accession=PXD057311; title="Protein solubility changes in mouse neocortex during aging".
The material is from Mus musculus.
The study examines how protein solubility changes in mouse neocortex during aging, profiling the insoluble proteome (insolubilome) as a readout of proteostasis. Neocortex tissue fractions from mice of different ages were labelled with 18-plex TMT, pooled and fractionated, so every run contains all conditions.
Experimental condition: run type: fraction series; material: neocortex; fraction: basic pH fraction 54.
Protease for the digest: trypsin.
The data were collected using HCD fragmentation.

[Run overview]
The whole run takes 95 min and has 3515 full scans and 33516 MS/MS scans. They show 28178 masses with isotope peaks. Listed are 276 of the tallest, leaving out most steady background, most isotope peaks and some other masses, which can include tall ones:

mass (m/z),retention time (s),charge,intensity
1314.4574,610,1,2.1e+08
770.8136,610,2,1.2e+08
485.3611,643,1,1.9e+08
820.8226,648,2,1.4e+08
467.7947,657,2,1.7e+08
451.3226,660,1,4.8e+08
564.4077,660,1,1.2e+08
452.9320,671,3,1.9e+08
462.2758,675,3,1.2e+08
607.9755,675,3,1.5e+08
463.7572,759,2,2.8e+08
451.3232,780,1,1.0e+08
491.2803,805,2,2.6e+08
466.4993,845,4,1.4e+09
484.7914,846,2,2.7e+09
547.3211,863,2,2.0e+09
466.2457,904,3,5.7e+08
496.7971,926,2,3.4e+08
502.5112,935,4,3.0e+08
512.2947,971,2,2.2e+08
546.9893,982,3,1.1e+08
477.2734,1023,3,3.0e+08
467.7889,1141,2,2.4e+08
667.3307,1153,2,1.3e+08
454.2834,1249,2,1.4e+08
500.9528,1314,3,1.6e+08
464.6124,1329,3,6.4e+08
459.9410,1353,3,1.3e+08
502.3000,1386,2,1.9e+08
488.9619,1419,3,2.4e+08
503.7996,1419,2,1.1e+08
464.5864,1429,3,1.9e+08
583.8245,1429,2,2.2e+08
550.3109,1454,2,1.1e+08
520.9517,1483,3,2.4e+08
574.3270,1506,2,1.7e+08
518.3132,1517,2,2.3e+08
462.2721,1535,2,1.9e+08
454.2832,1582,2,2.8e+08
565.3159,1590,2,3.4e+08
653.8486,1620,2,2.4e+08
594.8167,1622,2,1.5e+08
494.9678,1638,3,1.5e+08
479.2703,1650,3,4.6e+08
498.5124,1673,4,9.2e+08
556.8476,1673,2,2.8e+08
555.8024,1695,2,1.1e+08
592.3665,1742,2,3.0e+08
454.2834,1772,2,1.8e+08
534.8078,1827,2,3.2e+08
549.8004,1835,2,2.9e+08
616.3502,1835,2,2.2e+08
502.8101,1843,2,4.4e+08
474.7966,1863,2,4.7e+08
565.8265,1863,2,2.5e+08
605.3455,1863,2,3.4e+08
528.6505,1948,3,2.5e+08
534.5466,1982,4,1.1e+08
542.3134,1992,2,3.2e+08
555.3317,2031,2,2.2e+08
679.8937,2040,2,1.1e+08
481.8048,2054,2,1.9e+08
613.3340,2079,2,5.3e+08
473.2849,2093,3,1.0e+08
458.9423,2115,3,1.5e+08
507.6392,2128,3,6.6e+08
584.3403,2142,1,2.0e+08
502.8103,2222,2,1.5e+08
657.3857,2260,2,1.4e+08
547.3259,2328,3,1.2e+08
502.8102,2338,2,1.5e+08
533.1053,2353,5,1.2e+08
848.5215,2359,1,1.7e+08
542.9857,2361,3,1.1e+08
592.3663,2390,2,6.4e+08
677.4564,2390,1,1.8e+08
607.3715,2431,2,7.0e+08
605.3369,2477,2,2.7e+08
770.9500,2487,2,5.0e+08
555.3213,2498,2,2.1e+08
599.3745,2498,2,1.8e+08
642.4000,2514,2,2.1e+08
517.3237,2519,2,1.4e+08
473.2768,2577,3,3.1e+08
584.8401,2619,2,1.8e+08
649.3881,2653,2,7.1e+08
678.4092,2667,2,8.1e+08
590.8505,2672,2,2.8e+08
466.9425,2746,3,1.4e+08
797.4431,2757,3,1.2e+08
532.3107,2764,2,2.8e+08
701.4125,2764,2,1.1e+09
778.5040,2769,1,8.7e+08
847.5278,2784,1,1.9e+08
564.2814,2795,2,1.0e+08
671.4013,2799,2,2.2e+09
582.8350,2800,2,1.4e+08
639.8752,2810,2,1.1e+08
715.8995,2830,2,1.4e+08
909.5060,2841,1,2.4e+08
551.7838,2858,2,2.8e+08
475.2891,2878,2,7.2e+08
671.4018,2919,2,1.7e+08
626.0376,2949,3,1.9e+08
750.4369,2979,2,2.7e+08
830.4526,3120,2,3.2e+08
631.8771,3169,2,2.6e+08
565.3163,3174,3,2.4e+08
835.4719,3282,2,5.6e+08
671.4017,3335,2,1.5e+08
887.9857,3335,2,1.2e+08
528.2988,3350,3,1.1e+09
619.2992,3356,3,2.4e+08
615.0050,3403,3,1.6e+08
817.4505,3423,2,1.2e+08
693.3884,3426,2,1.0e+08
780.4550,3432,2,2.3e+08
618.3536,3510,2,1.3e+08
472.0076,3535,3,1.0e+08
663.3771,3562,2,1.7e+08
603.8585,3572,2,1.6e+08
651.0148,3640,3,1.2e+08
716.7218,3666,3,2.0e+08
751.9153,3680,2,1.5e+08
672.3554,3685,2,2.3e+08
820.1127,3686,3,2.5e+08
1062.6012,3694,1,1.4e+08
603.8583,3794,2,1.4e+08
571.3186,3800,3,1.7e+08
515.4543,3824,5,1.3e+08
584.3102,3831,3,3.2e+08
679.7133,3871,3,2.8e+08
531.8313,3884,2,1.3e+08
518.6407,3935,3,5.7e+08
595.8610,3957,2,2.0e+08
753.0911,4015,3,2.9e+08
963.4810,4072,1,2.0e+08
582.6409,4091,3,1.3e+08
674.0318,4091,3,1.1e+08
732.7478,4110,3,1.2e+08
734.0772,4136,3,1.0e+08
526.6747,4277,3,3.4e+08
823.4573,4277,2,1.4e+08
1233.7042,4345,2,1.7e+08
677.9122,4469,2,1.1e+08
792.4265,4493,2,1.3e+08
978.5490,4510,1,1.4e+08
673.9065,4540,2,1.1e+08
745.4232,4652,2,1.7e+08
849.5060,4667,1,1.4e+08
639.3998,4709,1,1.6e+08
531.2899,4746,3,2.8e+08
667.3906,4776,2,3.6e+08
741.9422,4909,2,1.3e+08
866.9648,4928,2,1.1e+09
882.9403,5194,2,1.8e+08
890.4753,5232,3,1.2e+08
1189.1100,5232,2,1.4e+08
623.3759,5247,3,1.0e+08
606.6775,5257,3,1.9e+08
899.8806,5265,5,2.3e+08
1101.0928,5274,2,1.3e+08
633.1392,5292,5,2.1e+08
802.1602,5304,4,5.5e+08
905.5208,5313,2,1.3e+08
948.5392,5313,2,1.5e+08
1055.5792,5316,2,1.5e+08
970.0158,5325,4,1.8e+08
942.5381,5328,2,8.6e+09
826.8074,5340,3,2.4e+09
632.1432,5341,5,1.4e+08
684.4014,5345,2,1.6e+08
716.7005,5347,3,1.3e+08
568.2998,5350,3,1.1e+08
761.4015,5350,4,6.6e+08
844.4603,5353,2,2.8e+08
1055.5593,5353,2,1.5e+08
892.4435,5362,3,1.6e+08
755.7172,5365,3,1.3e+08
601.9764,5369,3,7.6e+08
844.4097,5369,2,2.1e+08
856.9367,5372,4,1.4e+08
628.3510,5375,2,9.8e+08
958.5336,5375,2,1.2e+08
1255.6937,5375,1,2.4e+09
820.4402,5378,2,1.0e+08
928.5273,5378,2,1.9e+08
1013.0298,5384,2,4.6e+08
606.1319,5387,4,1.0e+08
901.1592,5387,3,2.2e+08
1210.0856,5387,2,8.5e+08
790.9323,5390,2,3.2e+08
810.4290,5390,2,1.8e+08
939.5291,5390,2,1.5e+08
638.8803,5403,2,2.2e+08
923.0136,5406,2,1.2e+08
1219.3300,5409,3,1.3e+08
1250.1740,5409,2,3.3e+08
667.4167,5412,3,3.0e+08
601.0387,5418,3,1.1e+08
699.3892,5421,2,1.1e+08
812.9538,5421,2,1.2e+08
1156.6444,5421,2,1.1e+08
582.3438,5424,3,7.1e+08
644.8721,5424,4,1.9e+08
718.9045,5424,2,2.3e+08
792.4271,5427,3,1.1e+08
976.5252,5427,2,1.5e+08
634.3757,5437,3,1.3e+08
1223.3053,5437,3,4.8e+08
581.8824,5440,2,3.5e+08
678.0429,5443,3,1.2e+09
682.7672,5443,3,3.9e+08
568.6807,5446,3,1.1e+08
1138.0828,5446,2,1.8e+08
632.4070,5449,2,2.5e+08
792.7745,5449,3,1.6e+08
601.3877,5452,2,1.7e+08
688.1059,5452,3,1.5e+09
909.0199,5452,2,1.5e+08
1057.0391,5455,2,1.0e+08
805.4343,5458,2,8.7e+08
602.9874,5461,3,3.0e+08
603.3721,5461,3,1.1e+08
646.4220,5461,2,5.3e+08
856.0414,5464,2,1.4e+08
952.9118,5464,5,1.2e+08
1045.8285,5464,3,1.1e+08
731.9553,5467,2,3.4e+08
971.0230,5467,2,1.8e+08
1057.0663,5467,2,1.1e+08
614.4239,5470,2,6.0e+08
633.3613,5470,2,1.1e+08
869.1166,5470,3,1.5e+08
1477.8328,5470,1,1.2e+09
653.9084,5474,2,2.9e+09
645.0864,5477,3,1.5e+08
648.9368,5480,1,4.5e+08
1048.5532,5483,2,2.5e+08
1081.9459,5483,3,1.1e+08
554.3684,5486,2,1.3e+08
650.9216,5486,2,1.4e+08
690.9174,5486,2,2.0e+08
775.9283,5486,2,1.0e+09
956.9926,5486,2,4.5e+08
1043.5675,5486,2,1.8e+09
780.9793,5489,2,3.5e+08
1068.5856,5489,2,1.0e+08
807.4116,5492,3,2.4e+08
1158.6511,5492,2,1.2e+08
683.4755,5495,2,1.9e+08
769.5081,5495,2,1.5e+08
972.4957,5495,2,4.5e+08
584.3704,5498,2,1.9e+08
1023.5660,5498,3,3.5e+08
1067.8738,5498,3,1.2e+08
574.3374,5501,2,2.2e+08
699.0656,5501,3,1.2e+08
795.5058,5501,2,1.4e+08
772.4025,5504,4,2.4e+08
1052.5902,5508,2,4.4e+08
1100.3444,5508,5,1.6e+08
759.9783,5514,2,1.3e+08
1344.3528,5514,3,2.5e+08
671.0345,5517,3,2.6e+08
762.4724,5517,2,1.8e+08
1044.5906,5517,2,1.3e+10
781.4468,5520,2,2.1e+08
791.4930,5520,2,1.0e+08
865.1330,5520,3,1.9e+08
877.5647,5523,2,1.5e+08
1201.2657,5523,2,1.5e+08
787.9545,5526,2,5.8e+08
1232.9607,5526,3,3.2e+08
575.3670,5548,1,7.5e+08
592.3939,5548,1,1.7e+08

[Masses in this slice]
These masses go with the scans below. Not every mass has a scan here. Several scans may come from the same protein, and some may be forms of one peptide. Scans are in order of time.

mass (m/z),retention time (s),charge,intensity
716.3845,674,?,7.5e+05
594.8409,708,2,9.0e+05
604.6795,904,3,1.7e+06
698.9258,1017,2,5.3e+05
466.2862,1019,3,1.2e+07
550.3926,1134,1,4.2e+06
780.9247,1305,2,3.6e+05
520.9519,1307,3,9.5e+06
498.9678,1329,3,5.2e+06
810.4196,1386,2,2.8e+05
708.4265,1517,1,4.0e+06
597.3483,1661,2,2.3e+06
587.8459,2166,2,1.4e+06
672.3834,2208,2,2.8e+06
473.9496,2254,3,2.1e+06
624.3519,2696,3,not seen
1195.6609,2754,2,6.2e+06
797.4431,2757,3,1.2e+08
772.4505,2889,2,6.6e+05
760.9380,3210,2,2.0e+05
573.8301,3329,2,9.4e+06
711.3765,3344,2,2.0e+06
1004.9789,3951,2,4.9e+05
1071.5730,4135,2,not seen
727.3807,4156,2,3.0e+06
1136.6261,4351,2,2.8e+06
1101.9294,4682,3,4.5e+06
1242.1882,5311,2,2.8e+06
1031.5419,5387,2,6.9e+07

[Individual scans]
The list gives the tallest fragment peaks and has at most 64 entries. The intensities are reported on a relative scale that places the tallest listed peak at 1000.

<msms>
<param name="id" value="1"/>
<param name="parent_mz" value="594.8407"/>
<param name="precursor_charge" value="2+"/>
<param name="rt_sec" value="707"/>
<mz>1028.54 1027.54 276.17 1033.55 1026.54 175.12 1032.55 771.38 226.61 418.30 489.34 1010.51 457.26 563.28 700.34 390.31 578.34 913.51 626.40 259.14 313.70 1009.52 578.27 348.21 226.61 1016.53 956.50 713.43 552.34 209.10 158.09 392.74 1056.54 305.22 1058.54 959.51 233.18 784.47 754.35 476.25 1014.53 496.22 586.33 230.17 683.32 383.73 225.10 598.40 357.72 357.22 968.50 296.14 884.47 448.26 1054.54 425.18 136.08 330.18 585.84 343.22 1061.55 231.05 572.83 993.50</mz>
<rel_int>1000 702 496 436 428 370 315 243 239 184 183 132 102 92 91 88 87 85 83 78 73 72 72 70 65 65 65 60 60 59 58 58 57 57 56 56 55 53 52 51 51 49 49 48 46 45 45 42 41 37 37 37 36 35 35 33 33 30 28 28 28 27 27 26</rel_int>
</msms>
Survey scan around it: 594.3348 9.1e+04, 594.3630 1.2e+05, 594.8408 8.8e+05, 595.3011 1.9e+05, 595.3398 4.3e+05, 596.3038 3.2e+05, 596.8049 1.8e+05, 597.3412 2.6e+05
Peak annotations: y1 (175.12) | y2 (276.17) | y4 (476.25) | y5 (563.28) | y6 (700.34) | y7 (771.38) | b1 (418.30) | b2 (489.34) | b3 (626.40) | b4 (713.43) | b4^2+ (357.22) | b5 (784.47) | b5^2+ (392.74) | b6 (913.51) | b6^2+ (457.26) | y1-NH3 (158.09) | y2-NH3 (259.14) | y6-NH3 (683.32) | y7-NH3 (754.35) | b4-H2O^2+ (348.21) | b5-H2O^2+ (383.73) | b6-H2O^2+ (448.26) | a1 (390.31) | a3 (598.40) | p-H2O^2+ (585.84) | p-NH3^2+ (586.33) | internal-AHS (296.14) | internal-HSAE (425.18) | whole tag (305.22)
Interpretation: [+304.2071]-IAHSAETR [very strong, 99%]

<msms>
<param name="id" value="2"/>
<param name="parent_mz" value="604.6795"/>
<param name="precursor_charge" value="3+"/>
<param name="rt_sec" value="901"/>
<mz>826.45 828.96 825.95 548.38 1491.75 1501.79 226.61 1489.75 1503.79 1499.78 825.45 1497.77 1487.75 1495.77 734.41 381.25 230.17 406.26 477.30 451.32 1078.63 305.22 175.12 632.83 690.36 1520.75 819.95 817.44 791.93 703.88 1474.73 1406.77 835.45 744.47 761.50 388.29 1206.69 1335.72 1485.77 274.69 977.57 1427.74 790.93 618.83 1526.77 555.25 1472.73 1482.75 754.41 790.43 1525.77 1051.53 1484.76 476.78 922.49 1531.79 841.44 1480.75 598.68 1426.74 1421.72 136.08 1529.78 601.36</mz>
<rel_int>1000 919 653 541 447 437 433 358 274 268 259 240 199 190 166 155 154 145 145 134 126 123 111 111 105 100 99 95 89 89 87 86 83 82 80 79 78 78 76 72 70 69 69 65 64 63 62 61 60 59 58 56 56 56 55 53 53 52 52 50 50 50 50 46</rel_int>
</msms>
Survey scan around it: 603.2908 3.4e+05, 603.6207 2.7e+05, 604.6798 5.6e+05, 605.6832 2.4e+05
Peak annotations: y1 (451.32) | y2 (548.38) | y2^2+ (274.69) | y4 (761.50) | y4^2+ (381.25) | y6 (977.57) | y7 (1078.63) | y8 (1206.69) | y9 (1335.72) | y10 (1406.77) | y10^2+ (703.88) | b1 (406.26) | b2 (477.30) | b4 (734.41) | b5 (835.45) | b6 (922.49) | b7 (1051.53) | b9^2+ (632.83) | y4-NH3 (744.47) | b5-H2O (817.44) | p-H2O^3+ (598.68) | whole tag (305.22)
Interpretation: [+304.2071]-TAEQTSEGRPK[+304.2071] [very strong, 99%]

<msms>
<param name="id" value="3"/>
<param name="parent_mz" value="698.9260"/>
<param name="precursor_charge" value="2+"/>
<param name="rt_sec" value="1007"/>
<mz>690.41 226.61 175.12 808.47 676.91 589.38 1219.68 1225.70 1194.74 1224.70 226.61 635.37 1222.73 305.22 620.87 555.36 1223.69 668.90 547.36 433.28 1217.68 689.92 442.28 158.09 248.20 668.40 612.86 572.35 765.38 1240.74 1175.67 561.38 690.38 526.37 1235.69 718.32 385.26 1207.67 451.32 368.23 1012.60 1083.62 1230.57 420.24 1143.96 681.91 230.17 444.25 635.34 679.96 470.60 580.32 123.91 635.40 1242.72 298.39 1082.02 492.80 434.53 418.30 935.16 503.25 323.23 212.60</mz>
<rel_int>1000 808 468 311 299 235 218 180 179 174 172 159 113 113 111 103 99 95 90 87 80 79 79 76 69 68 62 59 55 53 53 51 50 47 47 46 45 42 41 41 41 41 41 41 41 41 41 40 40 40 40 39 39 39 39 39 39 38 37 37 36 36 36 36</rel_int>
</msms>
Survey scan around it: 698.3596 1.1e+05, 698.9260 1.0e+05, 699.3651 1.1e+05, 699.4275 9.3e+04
Peak annotations: y1 (175.12) | y3 (385.26) | y7 (808.47) | b1 (433.28) | b2 (589.38) | b6 (1012.60) | b8 (1222.73) | y1-NH3 (158.09) | y3-NH3 (368.23) | b2-NH3 (572.35) | a2 (561.38) | a8 (1194.74) | p-H2O^2+ (689.92) | p-NH3^2+ (690.41) | whole tag (305.22)
Interpretation: [+304.2071]-QRPPQTPLR [strong, 85%]

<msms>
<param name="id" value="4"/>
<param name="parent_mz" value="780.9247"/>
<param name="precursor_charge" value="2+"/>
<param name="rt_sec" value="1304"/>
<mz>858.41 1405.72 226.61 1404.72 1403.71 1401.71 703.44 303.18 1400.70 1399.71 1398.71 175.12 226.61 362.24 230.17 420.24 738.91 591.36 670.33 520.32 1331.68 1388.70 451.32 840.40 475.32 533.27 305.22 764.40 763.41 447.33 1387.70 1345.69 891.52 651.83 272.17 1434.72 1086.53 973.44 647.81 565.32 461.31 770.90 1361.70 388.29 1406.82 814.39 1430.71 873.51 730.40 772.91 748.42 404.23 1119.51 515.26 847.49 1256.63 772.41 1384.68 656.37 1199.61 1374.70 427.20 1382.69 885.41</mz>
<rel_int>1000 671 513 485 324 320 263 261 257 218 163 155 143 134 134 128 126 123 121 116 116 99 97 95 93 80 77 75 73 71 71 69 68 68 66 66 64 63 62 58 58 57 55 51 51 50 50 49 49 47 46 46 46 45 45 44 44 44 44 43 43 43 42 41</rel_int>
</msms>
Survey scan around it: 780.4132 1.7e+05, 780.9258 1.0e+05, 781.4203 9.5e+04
Peak annotations: y1 (175.12) | y2 (303.18) | y4 (533.27) | y5 (670.33) | y7 (858.41) | y8 (973.44) | y9 (1086.53) | y10 (1199.61) | b1 (362.24) | b2 (475.32) | b4 (703.44) | b6 (891.52) | b8^2+ (565.32) | y4-H2O (515.26) | y7-H2O (840.40) | b6-H2O (873.51) | a2 (447.33) | p-NH3^2+ (772.41) | internal-STHT (427.20) | whole tag (305.22) | p-NH3^2+ iso1 (772.91)
Interpretation: [+304.2071]-GIIDSTHTEQR [very strong, 99%]

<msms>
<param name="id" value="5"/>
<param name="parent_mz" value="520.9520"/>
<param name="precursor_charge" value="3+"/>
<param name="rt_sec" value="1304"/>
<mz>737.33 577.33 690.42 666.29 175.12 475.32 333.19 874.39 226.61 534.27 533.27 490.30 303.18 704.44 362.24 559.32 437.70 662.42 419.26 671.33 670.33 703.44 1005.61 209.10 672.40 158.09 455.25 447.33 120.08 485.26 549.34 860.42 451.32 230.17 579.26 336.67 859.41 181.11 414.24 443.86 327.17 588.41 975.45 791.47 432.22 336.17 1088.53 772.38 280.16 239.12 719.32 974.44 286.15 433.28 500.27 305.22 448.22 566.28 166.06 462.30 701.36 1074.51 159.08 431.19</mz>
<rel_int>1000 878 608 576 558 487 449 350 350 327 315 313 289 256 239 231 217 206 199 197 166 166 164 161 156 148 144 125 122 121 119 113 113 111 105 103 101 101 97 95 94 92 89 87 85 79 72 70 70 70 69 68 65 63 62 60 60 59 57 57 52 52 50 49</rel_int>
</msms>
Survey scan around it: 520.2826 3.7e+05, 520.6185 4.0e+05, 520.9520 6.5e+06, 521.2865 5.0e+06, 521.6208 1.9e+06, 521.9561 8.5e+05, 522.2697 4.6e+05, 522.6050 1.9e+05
Same neutral mass as scan 4, in a different charge state and at about the same time. Recurring here: scan 4's b1, b2, b4, y1, y2, y4 and y5.
Peak annotations: y1 (175.12) | y2 (303.18) | y3 (432.22) | y4 (533.27) | y5 (670.33) | b1 (362.24) | b2 (475.32) | b3 (588.41) | b4 (703.44) | y1-NH3 (158.09) | y2-NH3 (286.15) | a2 (447.33) | whole tag (305.22)
Interpretation: [+304.2071]-GIIDSTHTEQR [very strong, 99%]
Another precursor seems to contribute: [+304.2071]-NASIHASMDSAR (3+), giving y3 (333.19) | y4 (448.22) | b2 (490.30) | b3 (577.33) | y5 (579.26) | y6 (666.29) | b4 (690.42) | y7 (737.33) | y8 (874.39) | y10 (1074.51)

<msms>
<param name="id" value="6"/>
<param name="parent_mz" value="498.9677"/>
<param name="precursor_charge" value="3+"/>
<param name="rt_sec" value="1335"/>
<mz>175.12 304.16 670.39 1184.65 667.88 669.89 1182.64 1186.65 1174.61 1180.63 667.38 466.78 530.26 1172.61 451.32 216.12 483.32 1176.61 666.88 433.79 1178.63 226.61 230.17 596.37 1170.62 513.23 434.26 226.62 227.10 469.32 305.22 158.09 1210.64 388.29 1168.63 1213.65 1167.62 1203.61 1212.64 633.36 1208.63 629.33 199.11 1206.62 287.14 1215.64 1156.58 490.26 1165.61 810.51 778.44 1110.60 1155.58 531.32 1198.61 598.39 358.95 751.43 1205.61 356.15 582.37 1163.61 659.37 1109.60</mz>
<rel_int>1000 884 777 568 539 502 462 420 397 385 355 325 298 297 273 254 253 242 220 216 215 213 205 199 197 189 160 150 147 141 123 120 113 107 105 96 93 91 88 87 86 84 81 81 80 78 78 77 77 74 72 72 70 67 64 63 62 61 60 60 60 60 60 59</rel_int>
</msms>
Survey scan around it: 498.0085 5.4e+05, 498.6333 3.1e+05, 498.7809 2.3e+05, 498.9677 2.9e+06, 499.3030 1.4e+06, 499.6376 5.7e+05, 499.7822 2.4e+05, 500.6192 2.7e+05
Peak annotations: y1 (175.12) | y2 (304.16) | y4 (530.26) | y5 (629.33) | y6^2+ (531.32) | b1 (434.26) | b2^2+ (433.79) | b3^2+ (483.32) | b5^2+ (596.37) | y1-NH3 (158.09) | y2-NH3 (287.14) | y4-NH3 (513.23) | internal-PEE (356.15) | whole tag (305.22)
Interpretation: [+304.2071]-EK[+304.2071]VPEER [very strong, 99%]

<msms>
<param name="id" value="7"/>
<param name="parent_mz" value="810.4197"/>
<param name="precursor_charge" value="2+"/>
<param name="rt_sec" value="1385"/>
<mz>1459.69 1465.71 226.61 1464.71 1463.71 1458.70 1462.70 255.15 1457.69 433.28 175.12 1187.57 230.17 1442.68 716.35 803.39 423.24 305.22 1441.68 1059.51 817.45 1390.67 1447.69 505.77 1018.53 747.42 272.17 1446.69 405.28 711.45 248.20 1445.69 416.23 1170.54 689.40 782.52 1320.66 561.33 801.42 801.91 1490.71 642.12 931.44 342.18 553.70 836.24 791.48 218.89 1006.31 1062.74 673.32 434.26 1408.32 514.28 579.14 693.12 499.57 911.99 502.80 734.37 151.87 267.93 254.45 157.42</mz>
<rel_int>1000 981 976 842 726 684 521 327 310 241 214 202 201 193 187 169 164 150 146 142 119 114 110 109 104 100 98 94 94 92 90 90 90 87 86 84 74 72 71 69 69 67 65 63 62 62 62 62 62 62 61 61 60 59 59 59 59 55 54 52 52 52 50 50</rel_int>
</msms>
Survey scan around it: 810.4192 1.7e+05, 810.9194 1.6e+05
Peak annotations: y1 (175.12) | y2 (272.17) | y4 (416.23) | y7 (716.35) | y8 (803.39) | y9 (931.44) | y10 (1059.51) | y11 (1187.57) | b1 (433.28) | b2 (561.33) | b3 (689.40) | b4 (817.45) | b7 (1018.53) | y2-NH3 (255.15) | y3-NH3 (342.18) | y11-NH3 (1170.54) | a1 (405.28) | p-H2O^2+ (801.42) | p-NH3^2+ (801.91) | whole tag (305.22)
Interpretation: [+304.2071]-QQQQSGGWGSPR [very strong, 99%]

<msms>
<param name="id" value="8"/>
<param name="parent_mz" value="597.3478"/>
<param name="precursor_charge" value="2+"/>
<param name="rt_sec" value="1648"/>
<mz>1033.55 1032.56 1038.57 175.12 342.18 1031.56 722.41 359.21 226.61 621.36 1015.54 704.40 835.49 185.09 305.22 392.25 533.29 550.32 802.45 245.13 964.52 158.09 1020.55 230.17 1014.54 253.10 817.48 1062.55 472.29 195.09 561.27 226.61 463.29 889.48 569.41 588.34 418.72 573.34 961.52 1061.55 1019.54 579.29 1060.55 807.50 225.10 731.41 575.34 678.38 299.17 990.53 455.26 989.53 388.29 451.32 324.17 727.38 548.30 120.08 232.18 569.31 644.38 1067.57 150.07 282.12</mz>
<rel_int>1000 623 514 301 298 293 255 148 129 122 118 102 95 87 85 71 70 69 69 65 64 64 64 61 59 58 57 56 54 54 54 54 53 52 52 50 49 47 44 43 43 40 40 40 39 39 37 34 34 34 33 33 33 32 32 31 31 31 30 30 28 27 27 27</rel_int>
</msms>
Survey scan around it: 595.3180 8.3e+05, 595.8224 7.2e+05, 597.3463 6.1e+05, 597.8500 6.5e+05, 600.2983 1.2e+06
Peak annotations: y1 (175.12) | y3 (359.21) | y4 (472.29) | y5 (573.34) | y6 (644.38) | y7 (731.41) | y8 (802.45) | b1 (392.25) | b2 (463.29) | b3 (550.32) | b4 (621.36) | b5 (722.41) | b6 (835.49) | y1-NH3 (158.09) | y2-NH3 (245.13) | y3-NH3 (342.18) | y4-NH3 (455.26) | b5-H2O (704.40) | b6-H2O (817.48) | a6 (807.50) | p-H2O^2+ (588.34) | whole tag (305.22)
Interpretation: [+304.2071]-SASATLPSR [very strong, 99%]

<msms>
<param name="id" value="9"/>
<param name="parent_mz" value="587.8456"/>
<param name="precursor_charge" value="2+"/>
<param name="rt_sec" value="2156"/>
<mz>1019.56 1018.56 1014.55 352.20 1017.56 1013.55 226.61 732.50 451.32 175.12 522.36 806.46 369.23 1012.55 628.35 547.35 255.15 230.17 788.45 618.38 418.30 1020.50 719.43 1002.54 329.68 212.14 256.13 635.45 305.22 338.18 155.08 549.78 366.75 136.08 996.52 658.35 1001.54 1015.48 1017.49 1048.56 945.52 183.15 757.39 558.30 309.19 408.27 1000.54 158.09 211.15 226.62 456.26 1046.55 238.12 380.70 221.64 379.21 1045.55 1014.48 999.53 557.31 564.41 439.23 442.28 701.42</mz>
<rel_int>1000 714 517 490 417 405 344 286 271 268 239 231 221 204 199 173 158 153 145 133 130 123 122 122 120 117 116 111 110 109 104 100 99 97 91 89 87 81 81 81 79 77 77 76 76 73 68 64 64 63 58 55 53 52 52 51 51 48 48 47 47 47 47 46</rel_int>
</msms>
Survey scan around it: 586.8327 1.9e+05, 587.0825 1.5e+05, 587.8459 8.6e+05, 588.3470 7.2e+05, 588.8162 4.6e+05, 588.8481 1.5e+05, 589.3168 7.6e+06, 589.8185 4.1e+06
Peak annotations: y1 (175.12) | y3 (369.23) | y4 (456.26) | y5 (557.31) | y6 (628.35) | y7 (757.39) | b1 (418.30) | b2 (547.35) | b3 (618.38) | b4 (719.43) | b5 (806.46) | y1-NH3 (158.09) | y2-NH3 (255.15) | y3-NH3 (352.20) | y4-NH3 (439.23) | b4-H2O (701.42) | b5-H2O (788.45) | whole tag (305.22)
Interpretation: [+304.2071]-LEATSPPR [very strong, 99%]

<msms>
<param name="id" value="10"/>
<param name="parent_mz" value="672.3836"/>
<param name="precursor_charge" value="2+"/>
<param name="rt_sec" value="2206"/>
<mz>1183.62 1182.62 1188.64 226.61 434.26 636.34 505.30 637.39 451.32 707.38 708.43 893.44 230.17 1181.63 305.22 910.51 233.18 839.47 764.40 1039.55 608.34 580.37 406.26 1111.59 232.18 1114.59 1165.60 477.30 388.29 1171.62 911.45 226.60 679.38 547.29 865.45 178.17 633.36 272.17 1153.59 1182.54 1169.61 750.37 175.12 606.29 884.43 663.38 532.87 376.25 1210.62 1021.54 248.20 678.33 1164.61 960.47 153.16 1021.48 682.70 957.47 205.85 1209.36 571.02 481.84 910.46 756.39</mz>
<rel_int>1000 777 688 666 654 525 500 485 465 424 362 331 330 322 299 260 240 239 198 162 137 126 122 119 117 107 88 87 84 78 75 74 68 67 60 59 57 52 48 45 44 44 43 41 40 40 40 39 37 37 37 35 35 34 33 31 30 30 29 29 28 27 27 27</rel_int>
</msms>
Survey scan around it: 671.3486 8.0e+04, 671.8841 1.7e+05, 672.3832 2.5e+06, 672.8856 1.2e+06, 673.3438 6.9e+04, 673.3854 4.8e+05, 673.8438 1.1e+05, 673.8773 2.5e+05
Peak annotations: y1 (451.32) | y2 (580.37) | y3 (637.39) | y4 (708.43) | y5 (839.47) | y6 (910.51) | b1 (434.26) | b2 (505.30) | b3 (636.34) | b4 (707.38) | b5 (764.40) | b6 (893.44) | a1 (406.26) | a2 (477.30) | a3 (608.34) | a4 (679.38) | a6 (865.45) | p-H2O^2+ (663.38) | whole tag (305.22)
Interpretation: [+304.2071]-EAMAGEK[+304.2071] [very strong, 99%]

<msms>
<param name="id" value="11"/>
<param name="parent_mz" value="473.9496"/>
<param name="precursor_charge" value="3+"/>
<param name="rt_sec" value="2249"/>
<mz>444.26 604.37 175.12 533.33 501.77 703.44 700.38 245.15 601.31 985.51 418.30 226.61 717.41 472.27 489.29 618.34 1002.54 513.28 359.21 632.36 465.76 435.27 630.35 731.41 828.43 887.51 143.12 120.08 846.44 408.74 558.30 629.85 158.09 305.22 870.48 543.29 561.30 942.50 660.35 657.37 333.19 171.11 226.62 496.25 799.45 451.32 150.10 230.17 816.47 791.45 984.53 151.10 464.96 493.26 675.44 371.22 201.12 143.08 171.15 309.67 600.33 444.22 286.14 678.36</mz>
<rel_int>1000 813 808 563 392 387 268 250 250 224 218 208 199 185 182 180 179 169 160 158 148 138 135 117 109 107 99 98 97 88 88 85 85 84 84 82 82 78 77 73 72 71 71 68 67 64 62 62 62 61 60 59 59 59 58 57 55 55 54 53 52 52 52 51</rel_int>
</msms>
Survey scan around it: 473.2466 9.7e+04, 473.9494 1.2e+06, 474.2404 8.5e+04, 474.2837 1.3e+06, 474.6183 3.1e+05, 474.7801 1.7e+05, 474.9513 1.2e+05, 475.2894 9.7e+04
Peak annotations: y1 (175.12) | y4 (489.29) | y4^2+ (245.15) | y8 (887.51) | y8^2+ (444.26) | y9 (1002.54) | y9^2+ (501.77) | b1 (418.30) | b2 (533.33) | y1-NH3 (158.09) | y4-NH3 (472.27) | y8-NH3 (870.48) | y9-H2O (984.53) | y9-NH3 (985.51) | y9-NH3^2+ (493.26) | internal-LS (201.12) | internal-SPT (286.14) | whole tag (305.22)
Interpretation: [+304.2071]-LDSPTLSRAR [very strong, 98%]

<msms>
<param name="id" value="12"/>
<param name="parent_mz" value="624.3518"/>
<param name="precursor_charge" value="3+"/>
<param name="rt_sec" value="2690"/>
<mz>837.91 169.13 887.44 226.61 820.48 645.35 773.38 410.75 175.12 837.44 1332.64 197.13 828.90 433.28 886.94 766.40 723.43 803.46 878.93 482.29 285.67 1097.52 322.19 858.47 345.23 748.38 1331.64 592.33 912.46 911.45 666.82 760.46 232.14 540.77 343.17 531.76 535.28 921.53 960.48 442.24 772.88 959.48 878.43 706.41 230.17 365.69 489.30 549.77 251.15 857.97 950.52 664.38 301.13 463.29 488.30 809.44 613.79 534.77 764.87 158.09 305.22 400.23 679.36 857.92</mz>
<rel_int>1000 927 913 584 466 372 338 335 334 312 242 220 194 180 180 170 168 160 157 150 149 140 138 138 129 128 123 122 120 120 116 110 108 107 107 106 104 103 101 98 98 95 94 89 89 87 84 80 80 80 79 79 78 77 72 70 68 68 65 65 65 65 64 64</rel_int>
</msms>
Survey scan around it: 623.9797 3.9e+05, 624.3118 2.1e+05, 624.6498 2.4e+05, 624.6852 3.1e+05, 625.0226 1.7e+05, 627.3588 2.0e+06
Peak annotations: y1 (175.12) | y6 (723.43) | y7 (820.48) | y7^2+ (410.75) | y8 (921.53) | b2 (463.29) | b3 (592.33) | b4 (679.36) | b5 (766.40) | b7 (950.52) | y1-NH3 (158.09) | y6-NH3 (706.41) | y7-NH3 (803.46) | b5-H2O (748.38) | whole tag (305.22)
Interpretation: [+304.2071]-ASESSALTPPTPRPR [very strong, 99%]

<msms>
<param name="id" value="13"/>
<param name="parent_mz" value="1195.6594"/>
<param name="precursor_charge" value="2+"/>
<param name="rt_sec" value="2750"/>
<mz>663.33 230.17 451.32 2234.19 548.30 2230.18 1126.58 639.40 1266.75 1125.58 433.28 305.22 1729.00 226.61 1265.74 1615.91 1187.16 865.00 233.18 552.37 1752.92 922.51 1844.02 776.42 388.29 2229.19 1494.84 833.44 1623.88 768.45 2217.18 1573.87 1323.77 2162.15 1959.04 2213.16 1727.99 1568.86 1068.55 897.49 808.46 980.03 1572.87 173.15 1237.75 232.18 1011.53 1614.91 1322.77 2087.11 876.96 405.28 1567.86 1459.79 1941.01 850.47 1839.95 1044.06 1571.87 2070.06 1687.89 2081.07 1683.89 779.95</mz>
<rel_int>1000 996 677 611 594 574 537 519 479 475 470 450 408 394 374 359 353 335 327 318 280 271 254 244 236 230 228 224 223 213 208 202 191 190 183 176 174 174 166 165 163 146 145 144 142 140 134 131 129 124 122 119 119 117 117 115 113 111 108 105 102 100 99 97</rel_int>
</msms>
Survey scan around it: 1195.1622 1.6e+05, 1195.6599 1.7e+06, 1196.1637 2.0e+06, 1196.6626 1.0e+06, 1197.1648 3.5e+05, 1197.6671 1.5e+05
Peak annotations: y1 (451.32) | y2 (552.37) | y3 (639.40) | y4 (768.45) | y5 (897.49) | y6 (1011.53) | y7 (1068.55) | y8 (1125.58) | y10 (1614.91) | y11 (1727.99) | b1 (433.28) | b2 (548.30) | b3 (663.33) | b4 (776.42) | b5 (833.44) | b6 (1265.74) | b7 (1322.77) | y13-NH3 (1941.01) | a1 (405.28) | a6 (1237.75) | whole tag (305.22) | y8 iso1 (1126.58) | b6 iso1 (1266.75) | b7 iso1 (1323.77)
Interpretation: [+304.2071]-QDDLGK[+304.2071]GGNEESTK[+304.2071] [very strong, 99%]

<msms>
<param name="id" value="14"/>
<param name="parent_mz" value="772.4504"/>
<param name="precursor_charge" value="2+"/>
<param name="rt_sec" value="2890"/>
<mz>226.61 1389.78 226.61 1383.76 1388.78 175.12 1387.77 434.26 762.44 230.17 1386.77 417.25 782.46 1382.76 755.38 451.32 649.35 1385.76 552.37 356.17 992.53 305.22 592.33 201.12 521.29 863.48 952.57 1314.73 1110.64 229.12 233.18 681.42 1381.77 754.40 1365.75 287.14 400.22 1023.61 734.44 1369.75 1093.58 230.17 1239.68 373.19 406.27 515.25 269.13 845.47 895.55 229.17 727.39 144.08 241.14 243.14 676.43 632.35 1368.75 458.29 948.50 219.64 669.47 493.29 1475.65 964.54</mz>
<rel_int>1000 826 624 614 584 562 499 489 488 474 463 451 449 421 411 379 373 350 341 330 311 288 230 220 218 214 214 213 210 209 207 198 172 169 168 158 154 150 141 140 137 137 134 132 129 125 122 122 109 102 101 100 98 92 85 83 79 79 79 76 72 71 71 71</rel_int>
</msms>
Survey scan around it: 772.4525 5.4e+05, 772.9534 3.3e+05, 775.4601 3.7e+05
Peak annotations: y1 (451.32) | y2 (552.37) | y3 (681.42) | y4 (782.46) | y5 (895.55) | y6 (952.57) | y7 (1023.61) | y8 (1110.64) | b1 (434.26) | b2 (521.29) | b3 (592.33) | b4 (649.35) | b5 (762.44) | b6 (863.48) | b7 (992.53) | b8 (1093.58) | b6-H2O (845.47) | a1 (406.27) | a2 (493.29) | a5 (734.44) | a7 (964.54) | whole tag (305.22)
Interpretation: [+304.2071]-ESAGLTETK[+304.2071] [very strong, 99%]

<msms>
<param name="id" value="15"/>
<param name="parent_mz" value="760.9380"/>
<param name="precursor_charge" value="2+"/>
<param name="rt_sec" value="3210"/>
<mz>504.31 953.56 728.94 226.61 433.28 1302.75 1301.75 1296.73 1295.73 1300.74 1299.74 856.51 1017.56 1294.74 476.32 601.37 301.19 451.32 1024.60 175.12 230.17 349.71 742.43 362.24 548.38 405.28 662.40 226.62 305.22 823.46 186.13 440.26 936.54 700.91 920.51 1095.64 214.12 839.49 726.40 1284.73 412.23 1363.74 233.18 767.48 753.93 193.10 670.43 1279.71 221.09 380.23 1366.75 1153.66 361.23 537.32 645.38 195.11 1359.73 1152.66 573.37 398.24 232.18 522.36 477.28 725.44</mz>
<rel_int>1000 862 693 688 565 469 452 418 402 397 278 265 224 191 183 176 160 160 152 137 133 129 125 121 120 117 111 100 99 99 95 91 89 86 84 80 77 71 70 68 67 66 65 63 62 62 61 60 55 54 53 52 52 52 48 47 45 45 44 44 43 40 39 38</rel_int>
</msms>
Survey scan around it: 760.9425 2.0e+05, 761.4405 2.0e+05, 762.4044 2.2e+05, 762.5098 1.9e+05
Peak annotations: y1 (175.12) | y6 (726.40) | y7 (823.46) | y7^2+ (412.23) | y8 (920.51) | y9 (1017.56) | b1 (362.24) | b2 (433.28) | b3 (504.31) | b4 (601.37) | y6-CH4SO (662.40) | y7-CH4SO^2+ (380.23) | y8-CH4SO (856.51) | y9-CH4SO (953.56) | y10-CH4SO (1024.60) | y11-CH4SO (1095.64) | a2 (405.28) | a3 (476.32) | a4 (573.37) | p-CH4SO^2+ (728.94) | whole tag (305.22)
Interpretation: [+304.2071]-GAAPPPPPPM[+15.9949]IR [very strong, 99%]

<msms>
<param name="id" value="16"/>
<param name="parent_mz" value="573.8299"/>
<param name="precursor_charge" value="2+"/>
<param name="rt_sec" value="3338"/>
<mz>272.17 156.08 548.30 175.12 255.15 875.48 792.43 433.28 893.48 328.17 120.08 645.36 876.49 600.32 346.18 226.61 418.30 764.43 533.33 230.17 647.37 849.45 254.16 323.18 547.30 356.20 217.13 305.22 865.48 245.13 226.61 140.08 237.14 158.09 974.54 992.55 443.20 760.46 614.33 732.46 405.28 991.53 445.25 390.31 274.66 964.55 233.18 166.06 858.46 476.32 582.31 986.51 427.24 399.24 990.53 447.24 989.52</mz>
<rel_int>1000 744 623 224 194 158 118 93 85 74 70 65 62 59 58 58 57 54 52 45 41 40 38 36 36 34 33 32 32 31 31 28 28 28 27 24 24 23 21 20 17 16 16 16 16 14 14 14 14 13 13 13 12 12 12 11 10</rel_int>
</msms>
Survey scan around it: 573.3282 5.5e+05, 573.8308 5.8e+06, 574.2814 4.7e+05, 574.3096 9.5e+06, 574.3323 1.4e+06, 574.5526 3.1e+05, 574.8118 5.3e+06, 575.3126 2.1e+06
Peak annotations: y1 (175.12) | y2 (272.17) | y5 (614.33) | b1 (418.30) | b2 (533.33) | b3 (647.37) | b4 (760.46) | y1-NH3 (158.09) | y2-H2O (254.16) | y2-NH3 (255.15) | b5-NH3 (858.46) | a1 (390.31) | a4 (732.46) | whole tag (305.22)
Interpretation: [+304.2071]-IDNLDPR [strong, 85%]

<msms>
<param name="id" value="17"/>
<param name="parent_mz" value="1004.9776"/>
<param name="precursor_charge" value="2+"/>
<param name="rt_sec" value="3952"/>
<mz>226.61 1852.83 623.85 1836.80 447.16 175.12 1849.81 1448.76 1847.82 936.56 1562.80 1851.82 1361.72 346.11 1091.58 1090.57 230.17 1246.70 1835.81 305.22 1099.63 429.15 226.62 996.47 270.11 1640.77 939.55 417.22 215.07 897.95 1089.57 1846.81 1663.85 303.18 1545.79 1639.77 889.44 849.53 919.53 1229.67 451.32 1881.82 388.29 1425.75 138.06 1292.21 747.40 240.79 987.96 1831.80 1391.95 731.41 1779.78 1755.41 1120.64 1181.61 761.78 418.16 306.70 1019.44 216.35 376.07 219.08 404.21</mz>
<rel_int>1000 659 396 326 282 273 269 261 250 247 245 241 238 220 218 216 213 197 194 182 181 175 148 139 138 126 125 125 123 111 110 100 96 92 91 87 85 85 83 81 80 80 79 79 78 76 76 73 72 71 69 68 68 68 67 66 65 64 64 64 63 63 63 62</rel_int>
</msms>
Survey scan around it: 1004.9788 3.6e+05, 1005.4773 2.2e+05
Peak annotations: y1 (175.12) | y2 (303.18) | y3 (417.22) | y4 (849.53) | y5 (936.56) | y6 (1099.63) | y7 (1246.70) | y7^2+ (623.85) | y8 (1361.72) | y9 (1448.76) | y10 (1562.80) | y11 (1663.85) | y12^2+ (897.95) | b2 (215.07) | b3 (346.11) | b4 (447.16) | y5-NH3 (919.53) | y7-NH3 (1229.67) | y12-NH3^2+ (889.44) | b4-H2O (429.15) | p-NH3^2+ (996.47) | internal-TNSD (418.16) | whole tag (305.22)
Interpretation: [+42.0106]-GDMTNSDFYSK[+304.2071]NQR [very strong, 99%]

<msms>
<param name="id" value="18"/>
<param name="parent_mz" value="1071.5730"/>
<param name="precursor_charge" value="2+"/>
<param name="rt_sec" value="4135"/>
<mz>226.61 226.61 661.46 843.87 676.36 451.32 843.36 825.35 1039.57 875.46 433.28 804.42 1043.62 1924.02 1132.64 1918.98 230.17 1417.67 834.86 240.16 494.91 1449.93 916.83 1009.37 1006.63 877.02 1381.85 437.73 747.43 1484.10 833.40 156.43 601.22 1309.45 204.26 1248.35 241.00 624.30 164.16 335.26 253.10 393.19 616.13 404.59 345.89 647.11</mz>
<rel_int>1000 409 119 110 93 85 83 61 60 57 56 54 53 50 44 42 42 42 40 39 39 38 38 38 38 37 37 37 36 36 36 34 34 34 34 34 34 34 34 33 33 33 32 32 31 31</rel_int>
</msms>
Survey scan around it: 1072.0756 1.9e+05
Peak annotations: y1 (451.32) | y3 (661.46) | b1 (433.28) | b3 (676.36) | b5 (804.42) | b6 (875.46) | y7-CH4SO (1132.64) | p-CH4SO^2+ (1039.57)
Interpretation: [+304.2071]-QQDGAAAMEM[+15.9949]QPLK[+304.2071] [weak, 50%]; else [+304.2071]-QQDGAAAM[+15.9949]EMQPLK[+304.2071] [weak, 40%]
Localization is not certain.

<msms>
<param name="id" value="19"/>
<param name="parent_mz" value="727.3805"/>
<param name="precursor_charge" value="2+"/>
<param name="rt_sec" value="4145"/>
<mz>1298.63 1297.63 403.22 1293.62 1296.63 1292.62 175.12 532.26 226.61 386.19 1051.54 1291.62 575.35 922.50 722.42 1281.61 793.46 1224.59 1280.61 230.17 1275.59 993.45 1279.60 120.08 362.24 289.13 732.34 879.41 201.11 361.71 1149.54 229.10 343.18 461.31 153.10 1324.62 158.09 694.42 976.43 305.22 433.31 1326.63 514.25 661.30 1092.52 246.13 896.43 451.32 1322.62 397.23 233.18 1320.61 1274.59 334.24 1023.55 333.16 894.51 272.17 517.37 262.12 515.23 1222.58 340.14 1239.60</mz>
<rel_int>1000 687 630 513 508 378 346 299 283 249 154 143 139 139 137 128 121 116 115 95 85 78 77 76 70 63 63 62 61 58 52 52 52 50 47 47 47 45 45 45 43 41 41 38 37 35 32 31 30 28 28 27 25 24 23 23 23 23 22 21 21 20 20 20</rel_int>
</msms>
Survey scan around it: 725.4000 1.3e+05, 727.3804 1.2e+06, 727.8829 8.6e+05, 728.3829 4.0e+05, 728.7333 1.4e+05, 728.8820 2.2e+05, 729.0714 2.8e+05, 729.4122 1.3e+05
Peak annotations: y1 (175.12) | y3 (403.22) | y4 (532.26) | y5 (661.30) | y6 (732.34) | y7 (879.41) | y8 (993.45) | y9 (1092.52) | b1 (362.24) | b2 (461.31) | b3 (575.35) | b4 (722.42) | b5 (793.46) | b6 (922.50) | b7 (1051.54) | y1-NH3 (158.09) | y2-NH3 (289.13) | y3-NH3 (386.19) | y4-H2O (514.25) | y4-NH3 (515.23) | y8-NH3 (976.43) | a1 (334.24) | a2 (433.31) | a4 (694.42) | a6 (894.51) | a7 (1023.55) | internal-NFA (333.16) | Imm-F (120.08) | whole tag (305.22)
Interpretation: [+304.2071]-GVNFAEEPMR [very strong, 99%]

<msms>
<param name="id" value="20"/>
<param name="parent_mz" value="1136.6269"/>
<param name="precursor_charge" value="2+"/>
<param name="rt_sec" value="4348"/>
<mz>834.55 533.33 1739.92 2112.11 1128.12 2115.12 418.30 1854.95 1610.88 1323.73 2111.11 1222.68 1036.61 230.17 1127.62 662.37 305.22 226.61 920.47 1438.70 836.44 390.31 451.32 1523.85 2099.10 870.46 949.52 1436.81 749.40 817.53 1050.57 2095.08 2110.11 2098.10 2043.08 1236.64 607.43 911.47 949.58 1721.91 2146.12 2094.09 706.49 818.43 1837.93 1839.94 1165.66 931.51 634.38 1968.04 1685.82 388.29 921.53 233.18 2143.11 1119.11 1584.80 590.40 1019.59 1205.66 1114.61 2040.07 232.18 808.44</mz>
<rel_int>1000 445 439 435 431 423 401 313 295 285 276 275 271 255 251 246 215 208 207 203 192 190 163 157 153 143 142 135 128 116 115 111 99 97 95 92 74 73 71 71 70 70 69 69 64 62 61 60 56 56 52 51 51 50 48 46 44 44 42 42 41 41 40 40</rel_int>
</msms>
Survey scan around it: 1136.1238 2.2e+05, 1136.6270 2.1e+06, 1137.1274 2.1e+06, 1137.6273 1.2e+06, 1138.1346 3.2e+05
Peak annotations: y1 (451.32) | y2 (607.43) | y3 (706.49) | y4 (834.55) | y5 (949.58) | y6 (1036.61) | y7 (1165.66) | y8 (1222.68) | y9 (1323.73) | y10 (1436.81) | y11 (1523.85) | y12 (1610.88) | y13 (1739.92) | y13^2+ (870.46) | y14 (1854.95) | b1 (418.30) | b2 (533.33) | b3 (662.37) | b4 (749.40) | b5 (836.44) | b6 (949.52) | b7 (1050.57) | b9 (1236.64) | b11 (1438.70) | b14^2+ (911.47) | y2-NH3 (590.40) | y4-NH3 (817.53) | y6-NH3 (1019.59) | y8-NH3 (1205.66) | y13-H2O (1721.91) | y14-NH3 (1837.93) | b5-H2O (818.43) | b6-H2O (931.51) | a1 (390.31) | a3 (634.38) | a5 (808.44) | a6 (921.53) | p-H2O^2+ (1127.62) | p-NH3^2+ (1128.12) | whole tag (305.22)
Interpretation: [+304.2071]-IDESSLTGESDQVRK[+304.2071] [very strong, 99%]

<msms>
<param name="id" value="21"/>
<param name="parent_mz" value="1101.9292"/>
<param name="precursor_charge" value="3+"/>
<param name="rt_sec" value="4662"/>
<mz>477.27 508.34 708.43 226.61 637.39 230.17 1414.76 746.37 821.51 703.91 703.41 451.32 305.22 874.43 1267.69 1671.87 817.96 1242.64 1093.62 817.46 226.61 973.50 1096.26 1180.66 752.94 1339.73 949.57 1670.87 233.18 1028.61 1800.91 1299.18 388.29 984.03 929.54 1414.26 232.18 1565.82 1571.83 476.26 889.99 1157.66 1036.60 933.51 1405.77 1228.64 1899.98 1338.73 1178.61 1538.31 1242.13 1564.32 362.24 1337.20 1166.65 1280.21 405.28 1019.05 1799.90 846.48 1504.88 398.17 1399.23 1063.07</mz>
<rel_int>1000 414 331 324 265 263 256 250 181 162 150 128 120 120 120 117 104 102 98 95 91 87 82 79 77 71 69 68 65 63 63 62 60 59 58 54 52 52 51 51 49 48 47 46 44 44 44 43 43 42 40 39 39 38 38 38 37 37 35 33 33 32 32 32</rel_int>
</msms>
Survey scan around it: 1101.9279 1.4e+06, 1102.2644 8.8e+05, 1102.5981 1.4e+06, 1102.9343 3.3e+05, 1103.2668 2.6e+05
Peak annotations: y1 (451.32) | y2 (508.34) | y3 (637.39) | y4 (708.43) | y5 (821.51) | y6 (949.57) | y7 (1036.60) | y8 (1093.62) | y9 (1180.66) | y10 (1267.69) | y11 (1338.73) | y15 (1670.87) | y16 (1799.90) | y23^2+ (1414.26) | b1 (362.24) | b2 (477.27) | b5 (746.37) | b6 (874.43) | b7 (973.50) | b8^2+ (703.41) | b9 (1504.88) | b9^2+ (752.94) | b10^2+ (817.46) | b15^2+ (1019.05) | b20^2+ (1242.13) | p-NH3^3+ (1096.26) | internal-PGDQ (398.17) | internal-PGDQVK[+304.2071] (929.54) | whole tag (305.22) | b8^2+ iso1 (703.91) | b10^2+ iso1 (817.96) | b20^2+ iso1 (1242.64) | y15 iso1 (1671.87) | y16 iso1 (1800.91)
Interpretation: [+304.2071]-GDPGDQVK[+304.2071]VEGSSTASSGSQLAEGK[+304.2071] [very strong, 99%]

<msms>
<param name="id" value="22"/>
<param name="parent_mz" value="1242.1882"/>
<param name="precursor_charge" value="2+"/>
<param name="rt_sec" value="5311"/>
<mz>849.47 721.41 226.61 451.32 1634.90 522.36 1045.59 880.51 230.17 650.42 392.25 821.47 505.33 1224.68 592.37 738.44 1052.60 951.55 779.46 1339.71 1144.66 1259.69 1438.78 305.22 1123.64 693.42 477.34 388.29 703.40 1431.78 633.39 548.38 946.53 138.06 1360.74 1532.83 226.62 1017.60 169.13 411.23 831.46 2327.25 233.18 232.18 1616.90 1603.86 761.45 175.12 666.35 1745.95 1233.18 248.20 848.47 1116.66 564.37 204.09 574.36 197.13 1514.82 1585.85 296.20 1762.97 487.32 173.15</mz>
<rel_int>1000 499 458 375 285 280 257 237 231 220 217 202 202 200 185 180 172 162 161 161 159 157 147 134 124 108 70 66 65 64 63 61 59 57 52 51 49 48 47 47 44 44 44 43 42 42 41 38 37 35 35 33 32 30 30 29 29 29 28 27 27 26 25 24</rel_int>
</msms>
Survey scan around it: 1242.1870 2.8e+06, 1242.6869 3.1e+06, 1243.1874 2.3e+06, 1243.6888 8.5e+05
Peak annotations: y1 (451.32) | y2 (522.36) | y3 (650.42) | y4 (779.46) | y5 (880.51) | y6 (951.55) | y7 (1052.60) | y8 (1123.64) | y9 (1224.68) | y10 (1339.71) | y11 (1438.78) | y13 (1634.90) | y14 (1762.97) | b1 (392.25) | b2 (505.33) | b3 (592.37) | b4 (721.41) | b5 (849.47) | b6 (946.53) | b7 (1045.59) | b8 (1144.66) | b9 (1259.69) | b10 (1360.74) | b11 (1431.78) | b12 (1532.83) | b13 (1603.86) | y3-NH3 (633.39) | y4-H2O (761.45) | y13-H2O (1616.90) | y14-NH3 (1745.95) | b2-H2O (487.32) | b3-H2O (574.36) | b4-H2O (703.40) | b5-H2O (831.46) | b12-H2O (1514.82) | b13-H2O (1585.85) | a2 (477.34) | a3 (564.37) | a4 (693.42) | a5 (821.47) | a7 (1017.60) | a8 (1116.66) | p-H2O^2+ (1233.18) | internal-PV-CO (169.13) | internal-PV (197.13) | internal-PVV (296.20) | internal-PVVD (411.23) | whole tag (305.22)
Interpretation: [+304.2071]-SLSEQPVVDTATATEQAK[+304.2071] [very strong, 99%]

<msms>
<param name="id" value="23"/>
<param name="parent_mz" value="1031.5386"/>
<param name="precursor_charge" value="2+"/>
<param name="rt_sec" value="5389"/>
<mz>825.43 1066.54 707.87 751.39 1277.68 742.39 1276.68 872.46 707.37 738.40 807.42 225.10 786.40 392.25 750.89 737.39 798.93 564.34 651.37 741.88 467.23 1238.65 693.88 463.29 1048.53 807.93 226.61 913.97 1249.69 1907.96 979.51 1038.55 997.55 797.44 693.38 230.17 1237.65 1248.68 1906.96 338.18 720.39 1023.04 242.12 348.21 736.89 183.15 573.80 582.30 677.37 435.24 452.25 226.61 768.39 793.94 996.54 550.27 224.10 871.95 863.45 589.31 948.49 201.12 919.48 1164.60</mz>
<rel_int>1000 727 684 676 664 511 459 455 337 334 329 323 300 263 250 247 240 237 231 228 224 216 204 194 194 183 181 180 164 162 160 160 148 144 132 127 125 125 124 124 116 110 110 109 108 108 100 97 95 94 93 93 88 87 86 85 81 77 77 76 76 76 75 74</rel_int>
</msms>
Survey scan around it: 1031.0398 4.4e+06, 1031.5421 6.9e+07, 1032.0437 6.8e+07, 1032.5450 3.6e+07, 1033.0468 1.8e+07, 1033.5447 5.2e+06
Peak annotations: y7 (786.40) | y9 (996.54) | y12 (1237.65) | b1 (392.25) | b2 (463.29) | b3 (564.34) | b4 (651.37) | b5 (738.40) | b6 (825.43) | b8 (979.51) | b9 (1066.54) | b11 (1276.68) | b12^2+ (707.37) | b13^2+ (750.89) | b15^2+ (871.95) | y2-H2O (201.12) | y7-H2O (768.39) | b5-H2O (720.39) | b9-H2O (1048.53) | b13-H2O^2+ (741.88) | a6 (797.44) | a9 (1038.55) | a11 (1248.68) | internal-SPG-H2O (224.10) | internal-HS (225.10) | internal-SPG (242.12) | internal-IHS (338.18) | internal-PIH (348.21) | internal-SPIH (435.24) | internal-PGSPI (452.25) | internal-HSLE (467.23) | internal-PGSPIH (589.31) | internal-PIHSLE (677.37) | a11 iso1 (1249.69) | b11 iso1 (1277.68)
Interpretation: [+304.2071]-SATSSSPGSPIHSLETSL [weak, 60%]; else [+304.2071]-SATSSSPGSPLHSLETSL [weak, 40%]
The I/L forms fit the peaks equally well.

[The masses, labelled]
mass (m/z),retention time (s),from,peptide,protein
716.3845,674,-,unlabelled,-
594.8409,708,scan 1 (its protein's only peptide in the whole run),[+304.2071]-IAHSAETR,Tdrkh (rests on one peptide)
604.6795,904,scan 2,[+304.2071]-TAEQTSEGRPK[+304.2071],Cobl
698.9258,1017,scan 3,[+304.2071]-QRPPQTPLR,FAM120A
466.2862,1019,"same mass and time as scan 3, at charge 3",[+304.2071]-QRPPQTPLR,FAM120A
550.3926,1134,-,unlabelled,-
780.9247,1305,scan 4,[+304.2071]-GIIDSTHTEQR,Atp2b2
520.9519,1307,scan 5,[+304.2071]-GIIDSTHTEQR,Atp2b2
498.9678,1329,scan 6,[+304.2071]-EK[+304.2071]VPEER,Cobl
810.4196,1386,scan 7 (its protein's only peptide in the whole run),[+304.2071]-QQQQSGGWGSPR,Lrch4 (rests on one peptide)
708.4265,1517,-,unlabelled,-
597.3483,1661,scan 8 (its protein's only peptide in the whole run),[+304.2071]-SASATLPSR,Riox1 (rests on one peptide)
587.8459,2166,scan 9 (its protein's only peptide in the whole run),[+304.2071]-LEATSPPR,Pltp (rests on one peptide)
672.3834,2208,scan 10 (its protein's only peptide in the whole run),[+304.2071]-EAMAGEK[+304.2071],Iqsec3 (rests on one peptide)
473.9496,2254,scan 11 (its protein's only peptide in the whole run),[+304.2071]-LDSPTLSRAR,Slc9a1 (rests on one peptide)
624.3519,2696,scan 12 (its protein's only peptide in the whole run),[+304.2071]-ASESSALTPPTPRPR,Micall1 (rests on one peptide)
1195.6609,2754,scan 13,[+304.2071]-QDDLGK[+304.2071]GGNEESTK[+304.2071],Sod1
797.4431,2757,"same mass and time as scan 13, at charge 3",[+304.2071]-QDDLGK[+304.2071]GGNEESTK[+304.2071],Sod1
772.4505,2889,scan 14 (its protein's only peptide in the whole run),[+304.2071]-ESAGLTETK[+304.2071],Ptpn13 (rests on one peptide)
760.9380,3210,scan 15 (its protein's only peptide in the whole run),[+304.2071]-GAAPPPPPPM[+15.9949]IR,Wipf2 (rests on one peptide)
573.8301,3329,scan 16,[+304.2071]-IDNLDPR,FAM120A
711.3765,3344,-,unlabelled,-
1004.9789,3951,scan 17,[+42.0106]-GDMTNSDFYSK[+304.2071]NQR,Atp2b2
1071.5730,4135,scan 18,[+304.2071]-QQDGAAAMEM[+15.9949]QPLK[+304.2071] (site uncertain),Atp2b2
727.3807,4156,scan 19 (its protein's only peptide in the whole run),[+304.2071]-GVNFAEEPMR,Prkar2b (rests on one peptide)
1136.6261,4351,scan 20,[+304.2071]-IDESSLTGESDQVRK[+304.2071],Atp2b2
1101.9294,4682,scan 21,[+304.2071]-GDPGDQVK[+304.2071]VEGSSTASSGSQLAEGK[+304.2071],FAM120A
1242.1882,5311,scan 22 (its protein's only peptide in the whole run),[+304.2071]-SLSEQPVVDTATATEQAK[+304.2071],Nelfe (rests on one peptide)
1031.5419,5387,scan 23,[+304.2071]-SATSSSPGSPIHSLETSL (I or L uncertain),Atp2b2 (or a close relative)

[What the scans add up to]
- Scans 2 and 6: 2 peptides of Protein cordon-bleu (Cobl, Q5NBX1). These scans cover residues 136-142 and 1205-1215 of its 1337 residues.
- Scans 3, 16 and 21: 3 peptides of Constitutive coactivator of PPAR-gamma-like protein 1 (FAM120A, Q6A0A9). These scans cover residues 37-45, 493-517 and 757-763 of its 1112 residues.
- Scans 4, 5, 17, 18, 20 and 23: 5 peptides of Plasma membrane calcium-transporting ATPase 2 (Atp2b2, Q9R0K7). These scans cover residues 2-15, 236-250, 305-318, 757-767 and 1181-1198 of its 1198 residues. 1 of the peptides could also come from a close relative.